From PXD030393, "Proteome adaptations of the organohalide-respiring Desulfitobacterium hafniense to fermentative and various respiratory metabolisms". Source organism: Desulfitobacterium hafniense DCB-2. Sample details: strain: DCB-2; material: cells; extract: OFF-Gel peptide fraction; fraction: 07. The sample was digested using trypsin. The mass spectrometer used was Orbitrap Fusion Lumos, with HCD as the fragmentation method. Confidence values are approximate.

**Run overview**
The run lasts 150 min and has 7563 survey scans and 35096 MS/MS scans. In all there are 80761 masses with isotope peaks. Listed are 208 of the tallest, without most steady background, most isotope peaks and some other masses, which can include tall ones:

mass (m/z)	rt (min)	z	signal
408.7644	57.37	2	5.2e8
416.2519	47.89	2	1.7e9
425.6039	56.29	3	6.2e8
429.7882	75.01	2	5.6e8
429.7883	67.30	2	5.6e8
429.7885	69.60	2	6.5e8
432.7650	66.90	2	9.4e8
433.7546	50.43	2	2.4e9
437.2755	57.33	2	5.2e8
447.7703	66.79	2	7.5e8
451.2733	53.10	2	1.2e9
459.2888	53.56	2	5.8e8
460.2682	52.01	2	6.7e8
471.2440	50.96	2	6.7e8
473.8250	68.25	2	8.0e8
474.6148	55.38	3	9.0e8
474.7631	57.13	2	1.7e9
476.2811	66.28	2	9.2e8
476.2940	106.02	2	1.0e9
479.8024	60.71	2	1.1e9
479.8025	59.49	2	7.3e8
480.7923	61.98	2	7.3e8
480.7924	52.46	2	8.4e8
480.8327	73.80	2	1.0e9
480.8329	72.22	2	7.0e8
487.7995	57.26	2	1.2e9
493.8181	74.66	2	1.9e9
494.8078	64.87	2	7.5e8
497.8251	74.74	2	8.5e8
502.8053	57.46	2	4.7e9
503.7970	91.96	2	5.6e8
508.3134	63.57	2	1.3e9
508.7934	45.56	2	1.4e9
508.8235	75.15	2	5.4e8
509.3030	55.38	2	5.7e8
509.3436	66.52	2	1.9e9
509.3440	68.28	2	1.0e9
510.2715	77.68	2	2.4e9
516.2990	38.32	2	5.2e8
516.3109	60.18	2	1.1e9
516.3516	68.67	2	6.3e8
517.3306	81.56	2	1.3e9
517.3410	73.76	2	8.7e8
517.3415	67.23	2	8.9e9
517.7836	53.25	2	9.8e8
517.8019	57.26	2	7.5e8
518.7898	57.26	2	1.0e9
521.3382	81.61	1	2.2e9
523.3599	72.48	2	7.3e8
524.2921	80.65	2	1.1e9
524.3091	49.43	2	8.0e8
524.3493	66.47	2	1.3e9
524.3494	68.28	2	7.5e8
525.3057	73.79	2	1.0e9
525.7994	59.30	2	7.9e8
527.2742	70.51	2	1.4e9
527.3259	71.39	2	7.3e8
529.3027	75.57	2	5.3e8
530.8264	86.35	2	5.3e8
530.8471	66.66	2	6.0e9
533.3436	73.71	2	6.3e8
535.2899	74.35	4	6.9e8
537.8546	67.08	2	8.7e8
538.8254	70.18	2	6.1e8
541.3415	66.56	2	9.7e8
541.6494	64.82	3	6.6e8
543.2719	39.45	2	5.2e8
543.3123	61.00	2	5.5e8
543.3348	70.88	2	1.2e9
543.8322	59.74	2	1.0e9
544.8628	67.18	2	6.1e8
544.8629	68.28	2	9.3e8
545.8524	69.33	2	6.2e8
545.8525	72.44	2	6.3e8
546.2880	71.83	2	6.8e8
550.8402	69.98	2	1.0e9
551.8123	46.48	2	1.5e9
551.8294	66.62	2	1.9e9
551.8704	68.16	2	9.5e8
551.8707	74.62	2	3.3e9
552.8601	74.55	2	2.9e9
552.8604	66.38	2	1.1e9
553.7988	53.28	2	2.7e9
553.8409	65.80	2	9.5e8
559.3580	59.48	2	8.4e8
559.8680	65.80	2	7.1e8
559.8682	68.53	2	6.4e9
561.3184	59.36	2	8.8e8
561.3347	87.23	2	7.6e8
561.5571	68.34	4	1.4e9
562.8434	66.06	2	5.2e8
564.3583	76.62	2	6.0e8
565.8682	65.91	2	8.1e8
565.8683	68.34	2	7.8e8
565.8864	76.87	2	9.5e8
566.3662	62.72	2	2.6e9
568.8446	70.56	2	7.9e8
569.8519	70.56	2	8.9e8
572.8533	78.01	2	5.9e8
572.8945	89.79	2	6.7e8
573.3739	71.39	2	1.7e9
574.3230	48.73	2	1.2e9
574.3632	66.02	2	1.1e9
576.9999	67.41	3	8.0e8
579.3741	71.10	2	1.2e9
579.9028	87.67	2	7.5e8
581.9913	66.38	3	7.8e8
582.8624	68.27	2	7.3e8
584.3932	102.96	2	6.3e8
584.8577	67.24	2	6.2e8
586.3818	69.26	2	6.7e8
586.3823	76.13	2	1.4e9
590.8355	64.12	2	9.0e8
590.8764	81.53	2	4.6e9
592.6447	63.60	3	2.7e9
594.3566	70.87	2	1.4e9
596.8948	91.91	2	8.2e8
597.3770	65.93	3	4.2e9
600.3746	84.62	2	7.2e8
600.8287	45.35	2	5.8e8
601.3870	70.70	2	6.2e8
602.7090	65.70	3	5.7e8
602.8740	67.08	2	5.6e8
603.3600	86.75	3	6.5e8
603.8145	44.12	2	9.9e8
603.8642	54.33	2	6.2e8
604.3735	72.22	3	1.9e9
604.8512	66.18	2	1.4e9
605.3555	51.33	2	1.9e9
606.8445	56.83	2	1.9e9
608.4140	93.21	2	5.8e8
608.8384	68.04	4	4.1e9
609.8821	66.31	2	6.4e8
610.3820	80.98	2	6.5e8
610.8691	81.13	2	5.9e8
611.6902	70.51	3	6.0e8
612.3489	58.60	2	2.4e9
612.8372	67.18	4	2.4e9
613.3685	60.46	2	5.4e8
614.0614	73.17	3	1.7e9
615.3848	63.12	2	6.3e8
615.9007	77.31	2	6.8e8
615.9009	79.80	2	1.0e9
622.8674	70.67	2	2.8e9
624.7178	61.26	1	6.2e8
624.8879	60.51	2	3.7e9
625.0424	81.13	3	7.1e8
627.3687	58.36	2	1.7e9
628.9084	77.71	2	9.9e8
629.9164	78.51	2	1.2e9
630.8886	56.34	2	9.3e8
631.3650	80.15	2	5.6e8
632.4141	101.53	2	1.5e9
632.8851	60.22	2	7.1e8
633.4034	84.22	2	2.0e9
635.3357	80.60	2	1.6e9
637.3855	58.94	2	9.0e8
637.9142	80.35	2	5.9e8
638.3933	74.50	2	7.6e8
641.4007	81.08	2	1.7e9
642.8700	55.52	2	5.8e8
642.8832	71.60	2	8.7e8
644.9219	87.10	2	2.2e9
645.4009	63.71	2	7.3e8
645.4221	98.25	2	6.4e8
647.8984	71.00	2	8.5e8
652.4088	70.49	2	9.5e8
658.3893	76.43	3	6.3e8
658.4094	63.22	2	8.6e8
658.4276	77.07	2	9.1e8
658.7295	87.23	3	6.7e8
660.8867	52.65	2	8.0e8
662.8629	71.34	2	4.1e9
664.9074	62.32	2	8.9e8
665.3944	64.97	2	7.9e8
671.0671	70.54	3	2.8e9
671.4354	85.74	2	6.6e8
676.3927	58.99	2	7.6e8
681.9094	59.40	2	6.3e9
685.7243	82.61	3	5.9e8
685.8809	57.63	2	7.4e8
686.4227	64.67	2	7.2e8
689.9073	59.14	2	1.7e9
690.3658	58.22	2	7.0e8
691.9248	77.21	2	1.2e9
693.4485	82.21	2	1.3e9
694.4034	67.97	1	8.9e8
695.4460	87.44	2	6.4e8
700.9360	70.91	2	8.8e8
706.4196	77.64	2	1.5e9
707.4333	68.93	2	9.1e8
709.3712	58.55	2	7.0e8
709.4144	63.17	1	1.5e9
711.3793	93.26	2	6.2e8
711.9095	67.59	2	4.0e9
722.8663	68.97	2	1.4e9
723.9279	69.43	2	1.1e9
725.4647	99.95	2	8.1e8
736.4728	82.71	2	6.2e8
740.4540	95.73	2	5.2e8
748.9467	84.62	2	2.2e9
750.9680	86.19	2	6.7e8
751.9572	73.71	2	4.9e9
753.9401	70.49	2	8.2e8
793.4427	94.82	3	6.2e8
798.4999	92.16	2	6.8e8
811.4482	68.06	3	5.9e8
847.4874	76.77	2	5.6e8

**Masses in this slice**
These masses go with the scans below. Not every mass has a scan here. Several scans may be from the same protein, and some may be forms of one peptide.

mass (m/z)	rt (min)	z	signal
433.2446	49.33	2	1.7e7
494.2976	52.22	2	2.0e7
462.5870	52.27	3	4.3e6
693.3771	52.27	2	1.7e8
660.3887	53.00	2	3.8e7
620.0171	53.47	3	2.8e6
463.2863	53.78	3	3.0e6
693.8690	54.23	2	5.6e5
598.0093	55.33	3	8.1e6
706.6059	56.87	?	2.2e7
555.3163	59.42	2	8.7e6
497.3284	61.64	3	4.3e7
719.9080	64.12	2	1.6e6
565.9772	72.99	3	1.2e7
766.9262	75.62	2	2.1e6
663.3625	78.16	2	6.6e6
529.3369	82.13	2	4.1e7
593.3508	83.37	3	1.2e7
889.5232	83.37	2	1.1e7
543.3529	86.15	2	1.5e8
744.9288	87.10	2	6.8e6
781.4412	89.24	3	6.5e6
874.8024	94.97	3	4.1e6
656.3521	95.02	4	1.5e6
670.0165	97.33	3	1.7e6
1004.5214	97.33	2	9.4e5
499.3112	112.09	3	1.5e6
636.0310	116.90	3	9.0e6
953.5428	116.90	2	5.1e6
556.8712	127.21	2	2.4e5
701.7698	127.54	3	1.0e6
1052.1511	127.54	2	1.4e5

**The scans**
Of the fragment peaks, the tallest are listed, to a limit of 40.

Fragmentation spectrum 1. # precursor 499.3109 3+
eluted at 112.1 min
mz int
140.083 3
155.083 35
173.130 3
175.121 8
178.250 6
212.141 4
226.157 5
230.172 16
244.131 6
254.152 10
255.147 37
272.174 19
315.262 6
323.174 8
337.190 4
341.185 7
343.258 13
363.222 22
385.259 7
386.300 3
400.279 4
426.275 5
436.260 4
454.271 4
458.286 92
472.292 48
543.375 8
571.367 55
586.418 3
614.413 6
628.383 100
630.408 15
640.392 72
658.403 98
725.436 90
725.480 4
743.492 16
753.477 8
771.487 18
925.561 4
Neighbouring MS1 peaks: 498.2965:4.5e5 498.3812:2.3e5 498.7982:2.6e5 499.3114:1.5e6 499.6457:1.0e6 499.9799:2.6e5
Peak identities: int PG = 155.08, y(1) = 175.12, tag ion = 230.17, int GVS = 244.13, int PGV = 254.15, y(2)-NH3 = 255.15, y(2) = 272.17, a(1) = 315.26, int PGVS = 341.19, b(1) = 343.26, y(7)^2 = 363.22, y(3) = 385.26, y(9)-H2O^2 = 454.27, b(2) = 458.29, y(4) = 472.29, a(3) = 543.38, b(3) = 571.37, y(6) = 628.38, a(4) = 630.41, b(4)-H2O = 640.39, b(4) = 658.40, y(7) = 725.44, a(5) = 743.49, b(5)-H2O = 753.48, b(5) = 771.49, b(7) = 925.56
Assignment: [+229.1629]-LDISLPGVSLPR - 99%
From: Phenylalanine--tRNA ligase alpha subunit (pheS, B8G0L8)

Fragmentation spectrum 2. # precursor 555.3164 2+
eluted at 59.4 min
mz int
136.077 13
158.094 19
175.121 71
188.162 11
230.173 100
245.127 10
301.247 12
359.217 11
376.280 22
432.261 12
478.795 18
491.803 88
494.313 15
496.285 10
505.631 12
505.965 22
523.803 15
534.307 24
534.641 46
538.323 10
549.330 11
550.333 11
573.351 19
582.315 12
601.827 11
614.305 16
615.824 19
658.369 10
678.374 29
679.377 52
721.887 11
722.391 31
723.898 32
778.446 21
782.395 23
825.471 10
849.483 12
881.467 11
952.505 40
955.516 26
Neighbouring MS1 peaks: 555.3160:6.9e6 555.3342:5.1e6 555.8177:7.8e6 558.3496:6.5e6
Peak identities: imm. Y = 136.08, y(1)-NH3 = 158.09, y(1) = 175.12, y(2)-NH3 = 245.13, a(1) = 301.25, y(4) = 432.26, b(3) = 549.33, b(4) = 678.37
Assignment: [+229.1629]-VGYEVASR - 35%
From: Aspartate ammonia-lyase (Dhaf_4355, B8FVF8), if the peptide is right

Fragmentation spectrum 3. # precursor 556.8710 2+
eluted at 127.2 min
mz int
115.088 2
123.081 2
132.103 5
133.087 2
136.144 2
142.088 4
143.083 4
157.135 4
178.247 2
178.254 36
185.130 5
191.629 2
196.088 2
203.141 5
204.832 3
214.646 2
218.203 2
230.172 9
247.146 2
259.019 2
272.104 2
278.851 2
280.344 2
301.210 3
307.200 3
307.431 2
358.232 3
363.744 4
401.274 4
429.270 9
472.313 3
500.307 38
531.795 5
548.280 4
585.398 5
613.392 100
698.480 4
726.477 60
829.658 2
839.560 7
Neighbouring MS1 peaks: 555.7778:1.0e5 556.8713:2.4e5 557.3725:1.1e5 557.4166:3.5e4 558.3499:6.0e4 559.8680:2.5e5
Peak identities: int AA-CO = 115.09, y(1) = 132.10, int AA = 143.08, y(2)-H2O = 185.13, y(2) = 203.14, tag ion = 230.17, b(1) = 301.21, b(2) = 358.23, a(3) = 401.27, b(3) = 429.27, a(4) = 472.31, b(4) = 500.31, a(5) = 585.40, b(5) = 613.39, a(6) = 698.48, b(6) = 726.48, b(7) = 839.56
Assignment: [+229.1629]-AGAALILAAL - 99%
From: UDP-N-acetylglucosamine 1-carboxyvinyltransferase (murA, B8FZ31)

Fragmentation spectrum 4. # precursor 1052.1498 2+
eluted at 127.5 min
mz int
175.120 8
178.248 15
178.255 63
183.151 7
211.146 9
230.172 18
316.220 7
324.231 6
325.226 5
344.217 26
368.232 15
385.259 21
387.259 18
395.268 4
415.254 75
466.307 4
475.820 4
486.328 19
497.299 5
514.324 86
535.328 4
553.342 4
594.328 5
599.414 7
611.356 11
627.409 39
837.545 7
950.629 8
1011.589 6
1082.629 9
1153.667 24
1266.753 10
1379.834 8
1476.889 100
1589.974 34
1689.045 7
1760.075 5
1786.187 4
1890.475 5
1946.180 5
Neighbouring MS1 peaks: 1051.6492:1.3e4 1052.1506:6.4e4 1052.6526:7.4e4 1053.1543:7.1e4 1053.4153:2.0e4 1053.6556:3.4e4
Peak identities: y(1) = 175.12, int LP-CO = 183.15, int LP = 211.15, tag ion = 230.17, a(1) = 316.22, int LPL = 324.23, b(1) = 344.22, y(3)-NH3 = 368.23, y(3) = 385.26, a(2) = 387.26, int PLIA = 395.27, b(2) = 415.25, int PLIAA = 466.31, a(3) = 486.33, b(3)-NH3 = 497.30, b(3) = 514.32, int PLIAAS = 553.34, y(5)-NH3 = 594.33, a(4) = 599.41, y(5) = 611.36, b(4) = 627.41, b(6) = 837.55, b(7) = 950.63, y(9) = 1011.59, y(10) = 1082.63, y(11) = 1153.67, y(12) = 1266.75, y(13) = 1379.83, y(14) = 1476.89, y(16) = 1689.05, y(17) = 1760.08
Assignment: [+229.1629]-NAVLPLIAASLLSPEPIR - 99%
From: UDP-N-acetylglucosamine 1-carboxyvinyltransferase (murA, B8FZ31)

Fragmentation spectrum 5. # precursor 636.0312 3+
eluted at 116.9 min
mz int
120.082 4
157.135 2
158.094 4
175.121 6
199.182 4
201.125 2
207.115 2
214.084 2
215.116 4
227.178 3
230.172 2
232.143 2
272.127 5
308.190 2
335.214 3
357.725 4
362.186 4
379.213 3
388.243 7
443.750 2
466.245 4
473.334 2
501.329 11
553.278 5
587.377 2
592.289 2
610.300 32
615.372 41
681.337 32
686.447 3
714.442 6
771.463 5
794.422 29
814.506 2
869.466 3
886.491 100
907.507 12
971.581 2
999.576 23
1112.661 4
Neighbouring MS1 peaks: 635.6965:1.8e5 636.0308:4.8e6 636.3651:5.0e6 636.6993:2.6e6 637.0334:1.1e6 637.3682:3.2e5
Peak identities: imm. F = 120.08, y(1)-NH3 = 158.09, y(1) = 175.12, int II-CO = 199.18, y(2)-NH3 = 215.12, int II = 227.18, tag ion = 230.17, y(2) = 232.14, int VGD = 272.13, y(3)-NH3 = 362.19, y(3) = 379.21, b(2) = 388.24, y(4) = 466.25, a(3) = 473.33, b(3) = 501.33, y(5) = 553.28, a(4) = 587.38, y(6)-H2O = 592.29, y(6) = 610.30, b(4) = 615.37, y(7) = 681.34, a(5) = 686.45, b(5) = 714.44, b(6) = 771.46, y(8) = 794.42, b(7)-NH3 = 869.47, b(7) = 886.49, y(9) = 907.51, a(8) = 971.58, b(8) = 999.58, b(9) = 1112.66
Assignment: [+229.1629]-GTLNVGDIILAGSSFGR - 99%
From: Translation initiation factor IF-2 (infB, Q24UI6)

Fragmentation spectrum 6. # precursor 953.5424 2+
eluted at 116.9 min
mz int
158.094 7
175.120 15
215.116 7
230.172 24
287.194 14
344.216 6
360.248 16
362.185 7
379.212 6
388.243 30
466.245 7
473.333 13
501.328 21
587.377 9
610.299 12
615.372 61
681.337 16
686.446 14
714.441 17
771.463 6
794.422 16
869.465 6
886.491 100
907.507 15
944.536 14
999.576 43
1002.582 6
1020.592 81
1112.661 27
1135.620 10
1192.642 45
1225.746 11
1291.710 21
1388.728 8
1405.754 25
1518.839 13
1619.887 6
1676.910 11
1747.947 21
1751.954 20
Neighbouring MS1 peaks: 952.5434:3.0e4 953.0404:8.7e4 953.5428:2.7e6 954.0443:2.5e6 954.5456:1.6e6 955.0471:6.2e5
Same neutral mass as scan 5, in a different charge state and at about the same time. Shared peaks include scan 5's b(9), y(1), y(3), y(4), y(6), y(7), y(8) and y(9).
Peak identities: y(1)-NH3 = 158.09, y(1) = 175.12, y(2)-NH3 = 215.12, tag ion = 230.17, b(1) = 287.19, a(2) = 360.25, y(3)-NH3 = 362.19, y(3) = 379.21, b(2) = 388.24, y(4) = 466.25, a(3) = 473.33, b(3) = 501.33, a(4) = 587.38, y(6) = 610.30, b(4) = 615.37, y(7) = 681.34, a(5) = 686.45, b(5) = 714.44, b(6) = 771.46, y(8) = 794.42, b(7)-NH3 = 869.47, b(7) = 886.49, y(9) = 907.51, parent-H2O^2 = 944.54, b(8) = 999.58, y(10)-H2O = 1002.58, y(10) = 1020.59, b(9) = 1112.66, y(11) = 1135.62, y(12) = 1192.64, b(10) = 1225.75, y(13) = 1291.71, y(14)-NH3 = 1388.73, y(14) = 1405.75, y(15) = 1518.84, y(16) = 1619.89
Assignment: [+229.1629]-GTLNVGDIILAGSSFGR - 99%
From: Translation initiation factor IF-2 (infB, Q24UI6)

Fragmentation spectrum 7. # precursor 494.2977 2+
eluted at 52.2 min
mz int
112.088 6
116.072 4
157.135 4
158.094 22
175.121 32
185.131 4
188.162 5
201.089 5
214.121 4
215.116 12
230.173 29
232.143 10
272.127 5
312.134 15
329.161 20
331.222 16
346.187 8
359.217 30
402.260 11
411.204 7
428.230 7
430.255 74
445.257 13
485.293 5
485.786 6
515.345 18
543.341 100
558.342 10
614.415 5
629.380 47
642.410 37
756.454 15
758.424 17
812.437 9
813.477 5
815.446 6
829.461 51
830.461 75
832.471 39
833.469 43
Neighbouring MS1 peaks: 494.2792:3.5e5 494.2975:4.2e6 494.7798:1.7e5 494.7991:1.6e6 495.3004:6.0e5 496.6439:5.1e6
Peak identities: imm. R-NH3 = 112.09, int AI-CO = 157.14, y(1)-NH3 = 158.09, y(1) = 175.12, int AI = 185.13, int VN = 214.12, y(2)-NH3 = 215.12, tag ion = 230.17, y(2) = 232.14, y(3)-NH3 = 329.16, a(1) = 331.22, y(3) = 346.19, b(1) = 359.22, a(2) = 402.26, y(4)-NH3 = 428.23, b(2) = 430.26, y(4) = 445.26, parent-H2O^2 = 485.29, parent-NH3^2 = 485.79, a(3) = 515.35, b(3) = 543.34, y(5) = 558.34, a(4) = 614.42, y(6) = 629.38, b(4) = 642.41, b(5) = 756.45, b(6) = 813.48
Assignment: [+229.1629]-EAIVNGR - 99%
From: Aspartate ammonia-lyase (Dhaf_4355, B8FVF8)

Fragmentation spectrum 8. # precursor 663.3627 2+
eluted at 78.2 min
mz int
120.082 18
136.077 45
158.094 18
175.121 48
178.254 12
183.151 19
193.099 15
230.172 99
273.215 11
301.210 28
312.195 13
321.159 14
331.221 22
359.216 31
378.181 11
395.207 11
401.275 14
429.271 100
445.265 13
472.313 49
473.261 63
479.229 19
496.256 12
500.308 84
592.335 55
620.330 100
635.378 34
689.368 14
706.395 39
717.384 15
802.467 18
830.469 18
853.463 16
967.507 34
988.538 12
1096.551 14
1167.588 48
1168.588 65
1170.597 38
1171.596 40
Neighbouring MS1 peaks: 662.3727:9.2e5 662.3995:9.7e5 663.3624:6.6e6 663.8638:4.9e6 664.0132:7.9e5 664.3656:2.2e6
Peak identities: imm. F = 120.08, imm. Y = 136.08, y(1)-NH3 = 158.09, y(1) = 175.12, tag ion = 230.17, int PIT = 312.20, y(2)-NH3 = 321.16, a(1) = 331.22, b(1) = 359.22, y(3)-NH3 = 378.18, y(3) = 395.21, a(2) = 445.27, b(2) = 473.26, y(4)-NH3 = 479.23, y(4) = 496.26, a(3) = 592.34, b(3) = 620.33, y(6)-NH3 = 689.37, y(6) = 706.40, b(4) = 717.38, b(5) = 830.47, y(7) = 853.46, y(8) = 967.51, b(7) = 988.54
Assignment: [+229.1629]-ENFPITGYR - 99%
From: Aspartate ammonia-lyase (Dhaf_4355, B8FVF8)

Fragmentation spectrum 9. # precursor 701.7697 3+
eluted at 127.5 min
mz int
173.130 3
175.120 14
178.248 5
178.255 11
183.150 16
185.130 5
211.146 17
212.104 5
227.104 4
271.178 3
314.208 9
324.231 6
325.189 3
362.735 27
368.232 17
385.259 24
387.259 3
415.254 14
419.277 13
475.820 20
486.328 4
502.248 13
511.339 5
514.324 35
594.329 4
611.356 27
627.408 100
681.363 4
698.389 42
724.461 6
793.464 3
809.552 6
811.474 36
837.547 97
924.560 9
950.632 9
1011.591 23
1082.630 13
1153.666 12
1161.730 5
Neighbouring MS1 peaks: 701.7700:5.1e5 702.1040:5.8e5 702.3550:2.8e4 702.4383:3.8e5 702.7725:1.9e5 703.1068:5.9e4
The same neutral mass as scan 4, at another charge and at about the same time. Recurring here: that scan's b(6), b(7), y(1), y(3), y(5), y(9), y(10) and y(11).
Peak identities: y(1) = 175.12, int LP-CO = 183.15, int IA = 185.13, int LP = 211.15, int PE = 227.10, y(2)-NH3 = 271.18, int SLL = 314.21, int LPL = 324.23, y(3)-NH3 = 368.23, y(3) = 385.26, a(2) = 387.26, b(2) = 415.25, a(3) = 486.33, b(3) = 514.32, y(5)-NH3 = 594.33, y(5) = 611.36, b(4) = 627.41, y(6)-NH3 = 681.36, y(6) = 698.39, b(5) = 724.46, y(7)-H2O = 793.46, a(6) = 809.55, y(7) = 811.47, b(6) = 837.55, y(8) = 924.56, b(7) = 950.63, y(9) = 1011.59, y(10) = 1082.63, y(11) = 1153.67, b(10)-H2O = 1161.73
Assignment: [+229.1629]-NAVLPLIAASLLSPEPIR - 99%
From: UDP-N-acetylglucosamine 1-carboxyvinyltransferase (murA, B8FZ31)

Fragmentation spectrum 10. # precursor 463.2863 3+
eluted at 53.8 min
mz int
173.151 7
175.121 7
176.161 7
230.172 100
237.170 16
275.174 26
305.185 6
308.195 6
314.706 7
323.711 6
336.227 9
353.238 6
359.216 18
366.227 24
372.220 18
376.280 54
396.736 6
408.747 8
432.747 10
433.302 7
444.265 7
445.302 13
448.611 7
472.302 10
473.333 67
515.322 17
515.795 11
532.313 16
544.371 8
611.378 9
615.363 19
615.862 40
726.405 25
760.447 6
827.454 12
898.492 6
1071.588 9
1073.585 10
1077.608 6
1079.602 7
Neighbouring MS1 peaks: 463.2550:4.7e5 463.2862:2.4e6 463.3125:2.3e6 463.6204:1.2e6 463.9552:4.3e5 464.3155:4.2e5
Peak identities: tag ion = 230.17, y(2)^2 = 237.17, b(3)^2 = 314.71, b(1) = 359.22, b(4)^2 = 372.22, y(1) = 376.28, b(2) = 472.30, y(2) = 473.33, y(7)^2 = 515.32, y(3) = 544.37, b(3)-NH3 = 611.38, b(4)-NH3 = 726.41, y(5) = 760.45, b(5)-NH3 = 827.45, b(6)-NH3 = 898.49
Assignment: [+229.1629]-EIRDTAPK[+229.1629] - 99%
From: Translation initiation factor IF-2 (infB, Q24UI6)

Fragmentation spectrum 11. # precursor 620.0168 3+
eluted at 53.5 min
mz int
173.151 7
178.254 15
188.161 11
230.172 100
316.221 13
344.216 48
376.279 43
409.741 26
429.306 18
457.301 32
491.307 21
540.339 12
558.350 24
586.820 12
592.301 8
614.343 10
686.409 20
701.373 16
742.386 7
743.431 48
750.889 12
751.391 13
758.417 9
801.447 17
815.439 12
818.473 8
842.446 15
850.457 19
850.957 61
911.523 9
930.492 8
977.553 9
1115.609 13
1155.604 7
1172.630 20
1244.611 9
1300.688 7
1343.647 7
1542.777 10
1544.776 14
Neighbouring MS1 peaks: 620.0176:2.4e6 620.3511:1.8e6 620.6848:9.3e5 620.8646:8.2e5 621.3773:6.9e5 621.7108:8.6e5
Peak identities: tag ion = 230.17, a(1) = 316.22, b(1) = 344.22, y(1) = 376.28, y(5)^2 = 409.74, a(2) = 429.31, b(2) = 457.30, y(2) = 491.31, b(3)-H2O = 540.34, b(3) = 558.35, y(9)^2 = 586.82, parent-NH3^3 = 614.34, b(4) = 686.41, y(11)^2 = 701.37, b(5) = 743.43, y(5)-NH3 = 801.45, y(5) = 818.47, b(7) = 911.52, y(6)-NH3 = 930.49, y(8) = 1115.61, y(9)-NH3 = 1155.60, y(9) = 1172.63, y(10) = 1300.69
Assignment: [+229.1629]-NLTQGPAEGNRDK[+229.1629] - 99%
From: Translation initiation factor IF-2 (infB, Q24UI6)

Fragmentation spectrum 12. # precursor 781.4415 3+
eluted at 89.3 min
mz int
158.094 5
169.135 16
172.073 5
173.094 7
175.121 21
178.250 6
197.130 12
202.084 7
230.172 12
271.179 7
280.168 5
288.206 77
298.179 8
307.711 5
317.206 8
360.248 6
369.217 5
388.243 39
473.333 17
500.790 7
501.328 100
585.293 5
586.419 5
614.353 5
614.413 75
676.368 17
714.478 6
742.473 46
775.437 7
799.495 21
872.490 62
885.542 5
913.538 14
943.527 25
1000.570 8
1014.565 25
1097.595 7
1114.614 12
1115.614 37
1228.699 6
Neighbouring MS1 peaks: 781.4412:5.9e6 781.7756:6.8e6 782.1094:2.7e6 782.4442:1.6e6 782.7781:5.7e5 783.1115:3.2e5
Peak identities: y(1)-NH3 = 158.09, int PV-CO = 169.14, int GN = 172.07, int TA = 173.09, y(1) = 175.12, int PV = 197.13, int NS = 202.08, tag ion = 230.17, y(2)-NH3 = 271.18, int PVT-H2O = 280.17, y(2) = 288.21, int PVT = 298.18, b(1) = 317.21, a(2) = 360.25, int APVT = 369.22, b(2) = 388.24, a(3) = 473.33, b(3) = 501.33, int PVTATD = 585.29, a(4) = 586.42, b(4) = 614.41, y(6) = 676.37, a(5) = 714.48, b(5) = 742.47, y(7) = 775.44, b(6) = 799.50, y(8) = 872.49, a(7) = 885.54, b(7) = 913.54, y(9) = 943.53, b(8) = 1000.57, y(10) = 1014.57, b(9)-NH3 = 1097.60, b(9) = 1114.61, y(11) = 1115.61, y(12) = 1228.70
Assignment: [+229.1629]-SAIIQGNSNLTAAPVTATDLR - 99%
From: UDP-N-acetylglucosamine 1-carboxyvinyltransferase (murA, B8FZ31)

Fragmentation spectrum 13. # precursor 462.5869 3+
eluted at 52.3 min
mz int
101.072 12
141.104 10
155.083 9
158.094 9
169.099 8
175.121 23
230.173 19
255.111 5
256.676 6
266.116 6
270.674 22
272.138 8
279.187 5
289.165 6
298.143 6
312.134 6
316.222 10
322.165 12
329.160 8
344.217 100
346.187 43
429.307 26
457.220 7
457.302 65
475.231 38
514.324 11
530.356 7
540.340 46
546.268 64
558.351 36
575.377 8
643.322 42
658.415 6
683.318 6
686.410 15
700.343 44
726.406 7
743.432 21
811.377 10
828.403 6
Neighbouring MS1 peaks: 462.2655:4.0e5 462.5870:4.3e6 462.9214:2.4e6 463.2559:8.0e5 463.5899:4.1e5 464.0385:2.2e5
Against scan 11, the neutral mass is about 472.29 Da lighter. Recurring here: scan 11's b(1), b(2), b(3), b(4) and b(5). Shifted by that mass: that scan's y(5) to 346.19 (y(3) here), y(8) to 643.32 (y(6) here), y(9) to 700.34 (y(7) here), y(10) to 828.40 (y(8) here).
Peak identities: imm. Q = 101.07, int PA-CO = 141.10, int GP = 155.08, y(1)-NH3 = 158.09, int PA = 169.10, y(1) = 175.12, tag ion = 230.17, y(2)-NH3 = 272.14, y(2) = 289.17, int PAE = 298.14, a(1) = 316.22, y(6)^2 = 322.17, y(3)-NH3 = 329.16, b(1) = 344.22, y(3) = 346.19, a(2) = 429.31, y(4)-H2O = 457.22, b(2) = 457.30, y(4) = 475.23, a(3) = 530.36, b(3)-H2O = 540.34, y(5) = 546.27, b(3) = 558.35, y(6) = 643.32, a(4) = 658.42, y(7)-NH3 = 683.32, b(4) = 686.41, y(7) = 700.34, b(5)-NH3 = 726.41, b(5) = 743.43, y(8)-NH3 = 811.38, y(8) = 828.40
Assignment: [+229.1629]-NLTQGPAEGNR - 99%
From: Translation initiation factor IF-2 (infB, Q24UI6)

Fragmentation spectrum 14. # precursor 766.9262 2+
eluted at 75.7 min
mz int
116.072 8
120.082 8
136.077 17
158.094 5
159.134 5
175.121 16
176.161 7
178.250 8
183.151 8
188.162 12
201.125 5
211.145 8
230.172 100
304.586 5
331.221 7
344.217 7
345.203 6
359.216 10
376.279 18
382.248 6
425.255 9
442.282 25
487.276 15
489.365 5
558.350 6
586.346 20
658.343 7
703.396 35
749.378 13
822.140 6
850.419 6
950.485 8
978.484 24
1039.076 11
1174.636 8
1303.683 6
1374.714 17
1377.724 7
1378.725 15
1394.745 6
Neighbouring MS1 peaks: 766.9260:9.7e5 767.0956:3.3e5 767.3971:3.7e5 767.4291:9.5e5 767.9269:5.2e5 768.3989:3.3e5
Peak identities: y(1)-NH3 = 158.09, y(1) = 175.12, tag ion = 230.17, a(1) = 331.22, b(1) = 359.22, y(4)-NH3 = 425.26, y(4) = 442.28, b(2) = 487.28, a(3) = 558.35, b(3) = 586.35, b(4) = 749.38, b(5) = 850.42, a(6) = 950.49, b(6) = 978.48, y(10) = 1174.64
Assignment: [+229.1629]-EQVM[+31.9898]TQIPLGR - 90%
From: 3-oxoacyl-[acyl-carrier-protein] reductase (Dhaf_3817, B8FRS3)

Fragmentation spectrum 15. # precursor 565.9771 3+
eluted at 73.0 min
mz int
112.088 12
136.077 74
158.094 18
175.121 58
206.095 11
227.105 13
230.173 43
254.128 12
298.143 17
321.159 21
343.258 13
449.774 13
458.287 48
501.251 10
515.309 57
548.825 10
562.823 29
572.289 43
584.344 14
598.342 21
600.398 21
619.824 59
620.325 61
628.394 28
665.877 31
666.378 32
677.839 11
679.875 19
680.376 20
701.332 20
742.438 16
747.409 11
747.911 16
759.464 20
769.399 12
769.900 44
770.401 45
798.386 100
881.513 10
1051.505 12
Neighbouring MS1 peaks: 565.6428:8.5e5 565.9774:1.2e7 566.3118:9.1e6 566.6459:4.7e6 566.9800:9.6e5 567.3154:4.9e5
Peak identities: imm. R-NH3 = 112.09, imm. Y = 136.08, y(1)-NH3 = 158.09, y(1) = 175.12, int PE = 227.11, tag ion = 230.17, int PEA = 298.14, y(2)-NH3 = 321.16, b(1) = 343.26, b(6)^2 = 449.77, b(2) = 458.29, y(3) = 501.25, b(3) = 515.31, b(8)^2 = 562.82, y(4) = 572.29, b(9)^2 = 598.34, a(4) = 600.40, y(10)^2 = 619.82, y(10)^2+i = 620.33, b(4) = 628.39, b(10)^2 = 679.88, b(10)^2+i = 680.38, y(5) = 701.33, b(5) = 742.44, y(6) = 798.39, b(6)-NH3 = 881.51, y(8)-NH3 = 1051.51
Assignment: [+229.1629]-LDGLNRPEAYYR - 99%
From: Hydrogenase (NiFe) small subunit HydA (Dhaf_3271, B8G2D9)

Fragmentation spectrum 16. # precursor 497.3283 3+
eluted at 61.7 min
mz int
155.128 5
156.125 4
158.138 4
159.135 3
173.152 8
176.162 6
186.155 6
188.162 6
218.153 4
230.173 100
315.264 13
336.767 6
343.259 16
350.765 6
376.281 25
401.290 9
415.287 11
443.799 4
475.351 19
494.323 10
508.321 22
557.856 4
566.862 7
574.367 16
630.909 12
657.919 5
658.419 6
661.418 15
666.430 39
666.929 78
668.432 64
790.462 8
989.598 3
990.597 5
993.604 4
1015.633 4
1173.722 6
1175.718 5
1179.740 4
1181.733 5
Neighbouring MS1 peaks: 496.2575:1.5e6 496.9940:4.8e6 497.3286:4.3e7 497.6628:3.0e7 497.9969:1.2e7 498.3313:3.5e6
Peak identities: tag ion = 230.17, a(1) = 315.26, b(1) = 343.26, b(2)^2 = 350.77, y(1) = 376.28, b(3)^2 = 415.29, b(4)^2 = 443.80, y(2) = 475.35, b(5)^2 = 508.32, b(6)^2 = 557.86, y(6)^2 = 574.37, y(4) = 661.42, y(5) = 790.46, b(5) = 1015.63
Assignment: [+229.1629]-IK[+229.1629]EGEVK[+229.1629] - 99%
From: Translation initiation factor IF-2 (infB, Q24UI6)

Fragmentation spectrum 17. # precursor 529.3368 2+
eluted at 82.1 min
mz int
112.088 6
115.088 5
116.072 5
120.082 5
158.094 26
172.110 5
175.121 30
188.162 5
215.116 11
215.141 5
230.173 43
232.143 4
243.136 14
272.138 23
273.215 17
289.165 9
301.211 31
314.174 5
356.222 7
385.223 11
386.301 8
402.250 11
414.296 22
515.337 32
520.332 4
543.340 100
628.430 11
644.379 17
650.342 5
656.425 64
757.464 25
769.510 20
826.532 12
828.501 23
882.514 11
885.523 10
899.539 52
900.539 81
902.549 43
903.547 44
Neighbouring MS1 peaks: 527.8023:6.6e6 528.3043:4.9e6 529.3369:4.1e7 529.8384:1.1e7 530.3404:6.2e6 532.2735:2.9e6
Peak identities: imm. R-NH3 = 112.09, y(1)-NH3 = 158.09, y(1) = 175.12, y(2)-NH3 = 215.12, int IE-CO = 215.14, tag ion = 230.17, y(2) = 232.14, int IE = 243.14, y(3)-NH3 = 272.14, a(1) = 273.22, y(3) = 289.17, b(1) = 301.21, int IEI = 356.22, y(4)-NH3 = 385.22, a(2) = 386.30, y(4) = 402.25, b(2) = 414.30, y(5) = 515.34, parent-H2O^2 = 520.33, b(3) = 543.34, a(4) = 628.43, y(6) = 644.38, b(4) = 656.43, y(7) = 757.46, b(5) = 769.51, b(6) = 826.53
Assignment: [+229.1629]-AIEILGGR - 99%
From: Aspartate ammonia-lyase (Dhaf_4355, B8FVF8)

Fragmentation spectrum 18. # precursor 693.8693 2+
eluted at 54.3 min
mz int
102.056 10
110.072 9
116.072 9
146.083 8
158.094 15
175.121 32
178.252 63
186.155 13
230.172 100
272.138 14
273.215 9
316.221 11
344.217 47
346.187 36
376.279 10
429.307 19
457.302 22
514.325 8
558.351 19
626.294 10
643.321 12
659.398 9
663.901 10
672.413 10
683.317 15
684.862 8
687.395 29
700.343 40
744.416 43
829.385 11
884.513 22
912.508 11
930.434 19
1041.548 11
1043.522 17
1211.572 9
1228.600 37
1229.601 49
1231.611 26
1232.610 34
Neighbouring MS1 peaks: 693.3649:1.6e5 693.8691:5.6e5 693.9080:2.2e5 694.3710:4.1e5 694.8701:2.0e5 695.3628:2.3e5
Compared with scan 13, the neutral mass is about 0.99 Da heavier. Recurring here: that scan's b(1), b(2), b(3), y(1), y(3), y(6) and y(7). Shifted by that mass: that scan's b(4) to 687.40, b(5) to 744.42, y(8) to 829.39.
Peak identities: imm. E = 102.06, y(1)-NH3 = 158.09, y(1) = 175.12, tag ion = 230.17, y(2)-NH3 = 272.14, a(1) = 316.22, b(1) = 344.22, y(3) = 346.19, a(2) = 429.31, b(2) = 457.30, b(3) = 558.35, y(6)-NH3 = 626.29, y(6) = 643.32, a(4) = 659.40, y(7)-NH3 = 683.32, parent-H2O^2 = 684.86, b(4) = 687.40, y(7) = 700.34, b(5) = 744.42, y(8) = 829.39, a(7) = 884.51, b(7) = 912.51, y(9) = 930.43, b(8) = 1041.55, y(10) = 1043.52
Assignment: [+229.1629]-NLTQ[+0.9840]GPAEGNR - 99%
From: Translation initiation factor IF-2 (infB, Q24UI6)

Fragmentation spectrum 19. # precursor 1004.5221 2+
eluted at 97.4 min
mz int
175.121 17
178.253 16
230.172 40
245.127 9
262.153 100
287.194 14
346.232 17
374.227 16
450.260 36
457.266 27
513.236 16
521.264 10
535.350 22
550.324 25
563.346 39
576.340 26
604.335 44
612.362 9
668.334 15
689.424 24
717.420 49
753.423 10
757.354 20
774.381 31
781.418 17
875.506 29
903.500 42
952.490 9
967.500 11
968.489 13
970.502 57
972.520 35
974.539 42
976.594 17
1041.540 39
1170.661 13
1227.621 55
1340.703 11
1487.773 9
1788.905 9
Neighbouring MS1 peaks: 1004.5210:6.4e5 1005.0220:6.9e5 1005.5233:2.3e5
Peak identities: y(1) = 175.12, tag ion = 230.17, y(2)-NH3 = 245.13, y(2) = 262.15, b(1) = 287.19, a(2) = 346.23, b(2) = 374.23, b(3)-CH4SO = 457.27, int PTAQD = 513.24, b(3) = 521.26, b(4)-CH4SO = 604.34, b(4) = 668.33, b(5)-CH4SO = 717.42, a(5) = 753.42, y(7)-NH3 = 757.35, y(7) = 774.38, b(5) = 781.42, b(6)-CH4SO = 903.50, y(9)-H2O = 952.49, b(6) = 967.50, y(9) = 970.50, parent-CH4SO^2 = 972.52, b(7)-CH4SO = 974.54, y(10) = 1041.54, b(9)-CH4SO = 1170.66, y(11) = 1227.62, y(12) = 1340.70, y(13) = 1487.77
Assignment: [+229.1629]-GSM[+15.9949]FIWAPVPTAQDSR - 99%
From: Aminotransferase class I and II (Dhaf_3098, B8G060)

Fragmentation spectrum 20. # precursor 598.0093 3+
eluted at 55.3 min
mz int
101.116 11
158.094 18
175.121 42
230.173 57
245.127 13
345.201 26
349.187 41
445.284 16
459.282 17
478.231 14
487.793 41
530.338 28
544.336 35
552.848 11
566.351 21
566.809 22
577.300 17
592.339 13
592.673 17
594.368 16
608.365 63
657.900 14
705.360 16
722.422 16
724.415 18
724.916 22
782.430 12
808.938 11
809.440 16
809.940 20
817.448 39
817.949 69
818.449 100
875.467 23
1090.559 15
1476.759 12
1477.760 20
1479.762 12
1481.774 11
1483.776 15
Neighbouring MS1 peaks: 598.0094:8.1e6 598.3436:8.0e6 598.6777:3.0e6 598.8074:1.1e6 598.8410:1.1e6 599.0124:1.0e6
Peak identities: y(1)-NH3 = 158.09, y(1) = 175.12, tag ion = 230.17, y(2)-NH3 = 245.13, b(1) = 345.20, y(3) = 349.19, b(4)^2 = 459.28, y(4) = 478.23, b(5)^2 = 487.79, b(6)^2 = 544.34, y(5) = 577.30, parent-NH3^3 = 592.34, parent-NH3^3+i = 592.67, b(7)^2 = 608.37, b(8)^2 = 657.90, y(6) = 705.36, b(9)^2 = 722.42, y(11)^2 = 724.42, y(11)^2+i = 724.92, y(7) = 818.45, y(8) = 875.47, y(10) = 1090.56
Assignment: [+229.1629]-DK[+229.1629]SQGLQVESSR - 99%
From: Translation initiation factor IF-2 (infB, Q24UI6)

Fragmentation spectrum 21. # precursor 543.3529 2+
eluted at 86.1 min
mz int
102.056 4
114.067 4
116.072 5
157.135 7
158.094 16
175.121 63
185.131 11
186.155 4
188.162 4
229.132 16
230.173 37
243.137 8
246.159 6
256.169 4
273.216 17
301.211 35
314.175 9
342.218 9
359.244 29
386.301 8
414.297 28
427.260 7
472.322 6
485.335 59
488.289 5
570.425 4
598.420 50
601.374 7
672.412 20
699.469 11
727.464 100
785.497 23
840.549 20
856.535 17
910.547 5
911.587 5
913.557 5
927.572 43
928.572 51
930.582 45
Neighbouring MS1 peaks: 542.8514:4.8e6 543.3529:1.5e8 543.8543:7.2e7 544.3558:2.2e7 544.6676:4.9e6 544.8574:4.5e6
Peak identities: imm. E = 102.06, int IA-CO = 157.14, y(1)-NH3 = 158.09, y(1) = 175.12, int IA = 185.13, y(2)-NH3 = 229.13, tag ion = 230.17, int LE = 243.14, y(2) = 246.16, a(1) = 273.22, b(1) = 301.21, int ALE = 314.18, y(3)-NH3 = 342.22, y(3) = 359.24, a(2) = 386.30, b(2) = 414.30, int IALE = 427.26, b(3) = 485.34, y(4) = 488.29, a(4) = 570.43, b(4) = 598.42, y(5) = 601.37, y(6) = 672.41, a(5) = 699.47, b(5) = 727.46, y(7) = 785.50, b(6) = 840.55, b(7) = 911.59
Assignment: [+229.1629]-AIALELAR - 99%
From: 3-oxoacyl-[acyl-carrier-protein] reductase (Dhaf_3817, B8FRS3)

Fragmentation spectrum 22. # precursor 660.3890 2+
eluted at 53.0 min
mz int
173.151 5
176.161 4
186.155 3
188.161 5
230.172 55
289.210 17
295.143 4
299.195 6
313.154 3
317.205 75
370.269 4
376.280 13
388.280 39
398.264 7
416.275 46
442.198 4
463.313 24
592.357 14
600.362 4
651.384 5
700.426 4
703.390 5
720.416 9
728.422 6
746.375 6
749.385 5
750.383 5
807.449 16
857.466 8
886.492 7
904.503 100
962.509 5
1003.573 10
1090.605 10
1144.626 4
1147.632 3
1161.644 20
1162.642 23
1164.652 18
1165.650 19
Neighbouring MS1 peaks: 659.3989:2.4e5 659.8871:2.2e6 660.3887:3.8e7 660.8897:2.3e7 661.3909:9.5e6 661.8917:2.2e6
Peak identities: tag ion = 230.17, a(1) = 289.21, int PSQ-H2O = 295.14, int PSQ = 313.15, b(1) = 317.21, y(1) = 376.28, a(2) = 388.28, b(2)-H2O = 398.26, b(2) = 416.28, int PSQE = 442.20, y(2) = 463.31, y(3) = 592.36, b(4) = 600.36, parent-H2O^2 = 651.38, a(5) = 700.43, y(4)-NH3 = 703.39, y(4) = 720.42, b(5) = 728.42, y(5) = 807.45, b(6) = 857.47, y(6)-H2O = 886.49, y(6) = 904.50, y(7) = 1003.57
Assignment: [+229.1629]-SVPSQESK[+229.1629] - 99%
From: Translation initiation factor IF-2 (infB, Q24UI6)

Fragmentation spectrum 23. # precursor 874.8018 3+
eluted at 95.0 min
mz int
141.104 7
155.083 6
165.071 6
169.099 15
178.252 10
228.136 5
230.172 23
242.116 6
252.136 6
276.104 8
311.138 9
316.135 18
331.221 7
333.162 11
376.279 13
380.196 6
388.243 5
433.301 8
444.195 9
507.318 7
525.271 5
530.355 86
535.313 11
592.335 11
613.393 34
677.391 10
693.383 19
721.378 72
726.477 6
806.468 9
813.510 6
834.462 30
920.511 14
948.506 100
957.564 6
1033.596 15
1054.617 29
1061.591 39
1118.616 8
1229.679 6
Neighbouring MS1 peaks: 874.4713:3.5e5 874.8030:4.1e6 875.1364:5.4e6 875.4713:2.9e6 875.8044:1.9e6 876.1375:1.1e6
Peak identities: int PA-CO = 141.10, int PG = 155.08, int PA = 169.10, int IN = 228.14, tag ion = 230.17, int PGS = 242.12, int M[+15.9949]Q = 276.10, int PAM[+15.9949] = 316.14, b(1) = 331.22, y(1) = 376.28, b(2) = 388.24, y(2) = 433.30, int PAM[+15.9949]Q = 444.20, a(3) = 507.32, y(3) = 530.36, b(3) = 535.31, b(4) = 592.34, y(4)-CH4SO = 613.39, y(4) = 677.39, a(5) = 693.38, b(5) = 721.38, y(5)-CH4SO = 726.48, a(6) = 806.47, y(6)-CH4SO = 813.51, b(6) = 834.46, a(7) = 920.51, b(7) = 948.51, y(8)-CH4SO = 957.56, a(8) = 1033.60, y(9)-CH4SO = 1054.62, b(8) = 1061.59, y(9) = 1118.62, b(10) = 1229.68
Assignment: [+229.1629]-TGFGEINLPAM[+15.9949]QPGSSIM[+15.9949]PGK[+229.1629] - 99%
From: Aspartate ammonia-lyase (Dhaf_4355, B8FVF8)

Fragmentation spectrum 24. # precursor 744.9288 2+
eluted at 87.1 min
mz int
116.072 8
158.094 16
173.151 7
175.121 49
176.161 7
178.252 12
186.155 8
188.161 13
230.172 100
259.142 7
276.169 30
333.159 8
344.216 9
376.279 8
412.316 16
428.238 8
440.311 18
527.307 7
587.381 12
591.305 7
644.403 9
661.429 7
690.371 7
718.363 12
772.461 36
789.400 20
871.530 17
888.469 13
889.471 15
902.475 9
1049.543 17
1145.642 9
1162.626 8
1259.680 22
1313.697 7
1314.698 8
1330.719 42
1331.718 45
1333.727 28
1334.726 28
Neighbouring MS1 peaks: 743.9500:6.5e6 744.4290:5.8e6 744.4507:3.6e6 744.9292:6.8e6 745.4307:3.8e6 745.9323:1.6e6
Peak identities: y(1)-NH3 = 158.09, y(1) = 175.12, tag ion = 230.17, y(2)-NH3 = 259.14, y(2) = 276.17, int FGQ = 333.16, a(2) = 412.32, b(2) = 440.31, b(3) = 587.38, b(4) = 644.40, b(5) = 772.46, b(6) = 871.53, y(8) = 902.48, y(9) = 1049.54, y(10) = 1162.63
Assignment: [+229.1629]-PIFGQVVNETR - 99%
From: Phenylalanine--tRNA ligase alpha subunit (pheS, B8G0L8)

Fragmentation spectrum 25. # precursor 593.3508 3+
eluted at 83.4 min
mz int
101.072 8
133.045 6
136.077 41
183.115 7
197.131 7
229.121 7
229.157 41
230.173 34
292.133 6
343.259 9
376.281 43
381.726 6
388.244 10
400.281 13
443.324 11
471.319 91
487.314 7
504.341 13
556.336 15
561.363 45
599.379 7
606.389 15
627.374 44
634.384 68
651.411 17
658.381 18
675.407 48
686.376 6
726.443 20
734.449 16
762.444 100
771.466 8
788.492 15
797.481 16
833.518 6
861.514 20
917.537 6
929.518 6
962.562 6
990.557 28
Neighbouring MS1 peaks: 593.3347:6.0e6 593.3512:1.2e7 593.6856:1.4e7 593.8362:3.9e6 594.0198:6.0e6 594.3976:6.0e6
Peak identities: imm. Q = 101.07, imm. Y = 136.08, int VE = 229.12, tag ion = 230.17, int YQ = 292.13, b(1) = 343.26, y(1) = 376.28, b(2) = 400.28, a(3) = 443.32, b(3) = 471.32, y(2)-NH3 = 487.31, y(2) = 504.34, y(3) = 561.36, a(4) = 606.39, b(4) = 634.38, y(4)-NH3 = 658.38, y(4) = 675.41, a(5) = 734.45, b(5) = 762.44, y(5)-NH3 = 771.47, y(5) = 788.49, a(6) = 833.52, b(6) = 861.51, y(6) = 917.54, a(7) = 962.56, b(7) = 990.56
Assignment: [+229.1629]-IGAYQVEINGQK[+229.1629] - 99%
From: Translation initiation factor IF-2 (infB, Q24UI6)

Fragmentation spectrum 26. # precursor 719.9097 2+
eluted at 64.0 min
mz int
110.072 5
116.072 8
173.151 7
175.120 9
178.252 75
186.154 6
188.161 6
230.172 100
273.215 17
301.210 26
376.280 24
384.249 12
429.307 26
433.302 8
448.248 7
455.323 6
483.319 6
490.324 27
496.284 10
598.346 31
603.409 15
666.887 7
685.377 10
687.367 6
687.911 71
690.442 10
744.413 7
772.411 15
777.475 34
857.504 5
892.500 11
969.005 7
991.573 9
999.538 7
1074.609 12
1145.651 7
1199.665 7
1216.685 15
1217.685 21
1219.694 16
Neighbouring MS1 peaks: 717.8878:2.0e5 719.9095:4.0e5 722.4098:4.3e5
Peak identities: tag ion = 230.17, a(1) = 273.22, b(1) = 301.21, y(1) = 376.28, b(2)-CH4SO = 384.25, y(2) = 433.30, b(2) = 448.25, b(3)-CH4SO = 483.32, y(3) = 490.32, b(4)-CH4SO = 598.35, y(4) = 603.41, b(5)-CH4SO = 685.38, parent-CH4SO^2 = 687.91, y(5) = 690.44, b(6)-CH4SO = 772.41, y(6) = 777.48, y(7) = 892.50, y(8) = 991.57, b(9)-CH4SO = 999.54, y(9)-CH4SO = 1074.61
Assignment: [+229.1629]-AM[+15.9949]VDSSIGGK[+229.1629] - 99%
From: 3-dehydroquinate synthase (aroB, B8FQ90)

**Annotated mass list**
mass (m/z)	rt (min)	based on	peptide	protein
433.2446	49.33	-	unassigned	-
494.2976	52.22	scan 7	[+229.1629]-EAIVNGR	Aspartate ammonia-lyase (B8FVF8)
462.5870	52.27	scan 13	[+229.1629]-NLTQGPAEGNR	infB
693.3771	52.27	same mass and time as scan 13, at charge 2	[+229.1629]-NLTQGPAEGNR	infB
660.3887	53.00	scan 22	[+229.1629]-SVPSQESK[+229.1629]	infB
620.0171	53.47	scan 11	[+229.1629]-NLTQGPAEGNRDK[+229.1629]	infB
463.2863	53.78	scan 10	[+229.1629]-EIRDTAPK[+229.1629]	infB
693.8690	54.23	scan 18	[+229.1629]-NLTQ[+0.9840]GPAEGNR	infB
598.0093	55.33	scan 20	[+229.1629]-DK[+229.1629]SQGLQVESSR	infB
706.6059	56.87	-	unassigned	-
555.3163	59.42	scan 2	[+229.1629]-VGYEVASR (only a guess)	Aspartate ammonia-lyase (B8FVF8), if the peptide is right
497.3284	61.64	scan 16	[+229.1629]-IK[+229.1629]EGEVK[+229.1629]	infB
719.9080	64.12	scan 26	[+229.1629]-AM[+15.9949]VDSSIGGK[+229.1629]	aroB
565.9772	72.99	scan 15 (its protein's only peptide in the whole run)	[+229.1629]-LDGLNRPEAYYR	Hydrogenase (NiFe) small subunit HydA (B8G2D9) (rests on one peptide)
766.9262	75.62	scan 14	[+229.1629]-EQVM[+31.9898]TQIPLGR	3-oxoacyl-[acyl-carrier-protein] reductase (B8FRS3)
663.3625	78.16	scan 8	[+229.1629]-ENFPITGYR	Aspartate ammonia-lyase (B8FVF8)
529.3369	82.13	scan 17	[+229.1629]-AIEILGGR	Aspartate ammonia-lyase (B8FVF8)
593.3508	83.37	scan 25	[+229.1629]-IGAYQVEINGQK[+229.1629]	infB
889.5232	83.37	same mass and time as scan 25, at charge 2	[+229.1629]-IGAYQVEINGQK[+229.1629]	infB
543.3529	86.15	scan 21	[+229.1629]-AIALELAR	3-oxoacyl-[acyl-carrier-protein] reductase (B8FRS3)
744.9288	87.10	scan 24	[+229.1629]-PIFGQVVNETR	pheS
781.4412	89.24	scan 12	[+229.1629]-SAIIQGNSNLTAAPVTATDLR	murA
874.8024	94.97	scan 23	[+229.1629]-TGFGEINLPAM[+15.9949]QPGSSIM[+15.9949]PGK[+229.1629]	Aspartate ammonia-lyase (B8FVF8)
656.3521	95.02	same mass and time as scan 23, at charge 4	[+229.1629]-TGFGEINLPAM[+15.9949]QPGSSIM[+15.9949]PGK[+229.1629]	Aspartate ammonia-lyase (B8FVF8)
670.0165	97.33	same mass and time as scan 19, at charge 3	[+229.1629]-GSM[+15.9949]FIWAPVPTAQDSR	Aminotransferase class I and II (B8G060)
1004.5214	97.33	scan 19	[+229.1629]-GSM[+15.9949]FIWAPVPTAQDSR	Aminotransferase class I and II (B8G060)
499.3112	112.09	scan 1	[+229.1629]-LDISLPGVSLPR	pheS
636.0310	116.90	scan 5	[+229.1629]-GTLNVGDIILAGSSFGR	infB
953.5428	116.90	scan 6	[+229.1629]-GTLNVGDIILAGSSFGR	infB
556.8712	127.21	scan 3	[+229.1629]-AGAALILAAL	murA
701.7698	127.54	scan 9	[+229.1629]-NAVLPLIAASLLSPEPIR	murA
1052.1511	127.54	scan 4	[+229.1629]-NAVLPLIAASLLSPEPIR	murA

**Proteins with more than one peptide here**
- Scans 1 and 24: 2 peptides of Phenylalanine--tRNA ligase alpha subunit (pheS, B8G0L8). These scans cover residues 55-65 and 93-104 of its 340 residues.
- Scans 3, 4, 9 and 12: 3 peptides of UDP-N-acetylglucosamine 1-carboxyvinyltransferase (murA, B8FZ31). These scans cover residues 23-40 and 350-380 of its 416 residues.
- Scans 5, 6, 10, 11, 13, 16, 18, 20, 22 and 25: 8 peptides of Translation initiation factor IF-2 (infB, Q24UI6). These scans cover residues 64-94, 384-391, 510-521, 671-687 and 763-769 of its 971 residues.
- Scans 7, 8, 17 and 23: 4 peptides of Aspartate ammonia-lyase (Dhaf_4355, B8FVF8). These scans cover residues 28-36, 111-118, 300-320 and 423-429 of its 474 residues. Scan 2 may belong here too.
- Scans 14 and 21: 2 peptides of 3-oxoacyl-[acyl-carrier-protein] reductase (Dhaf_3817, B8FRS3). These scans cover residues 20-27 and 202-212 of its 247 residues.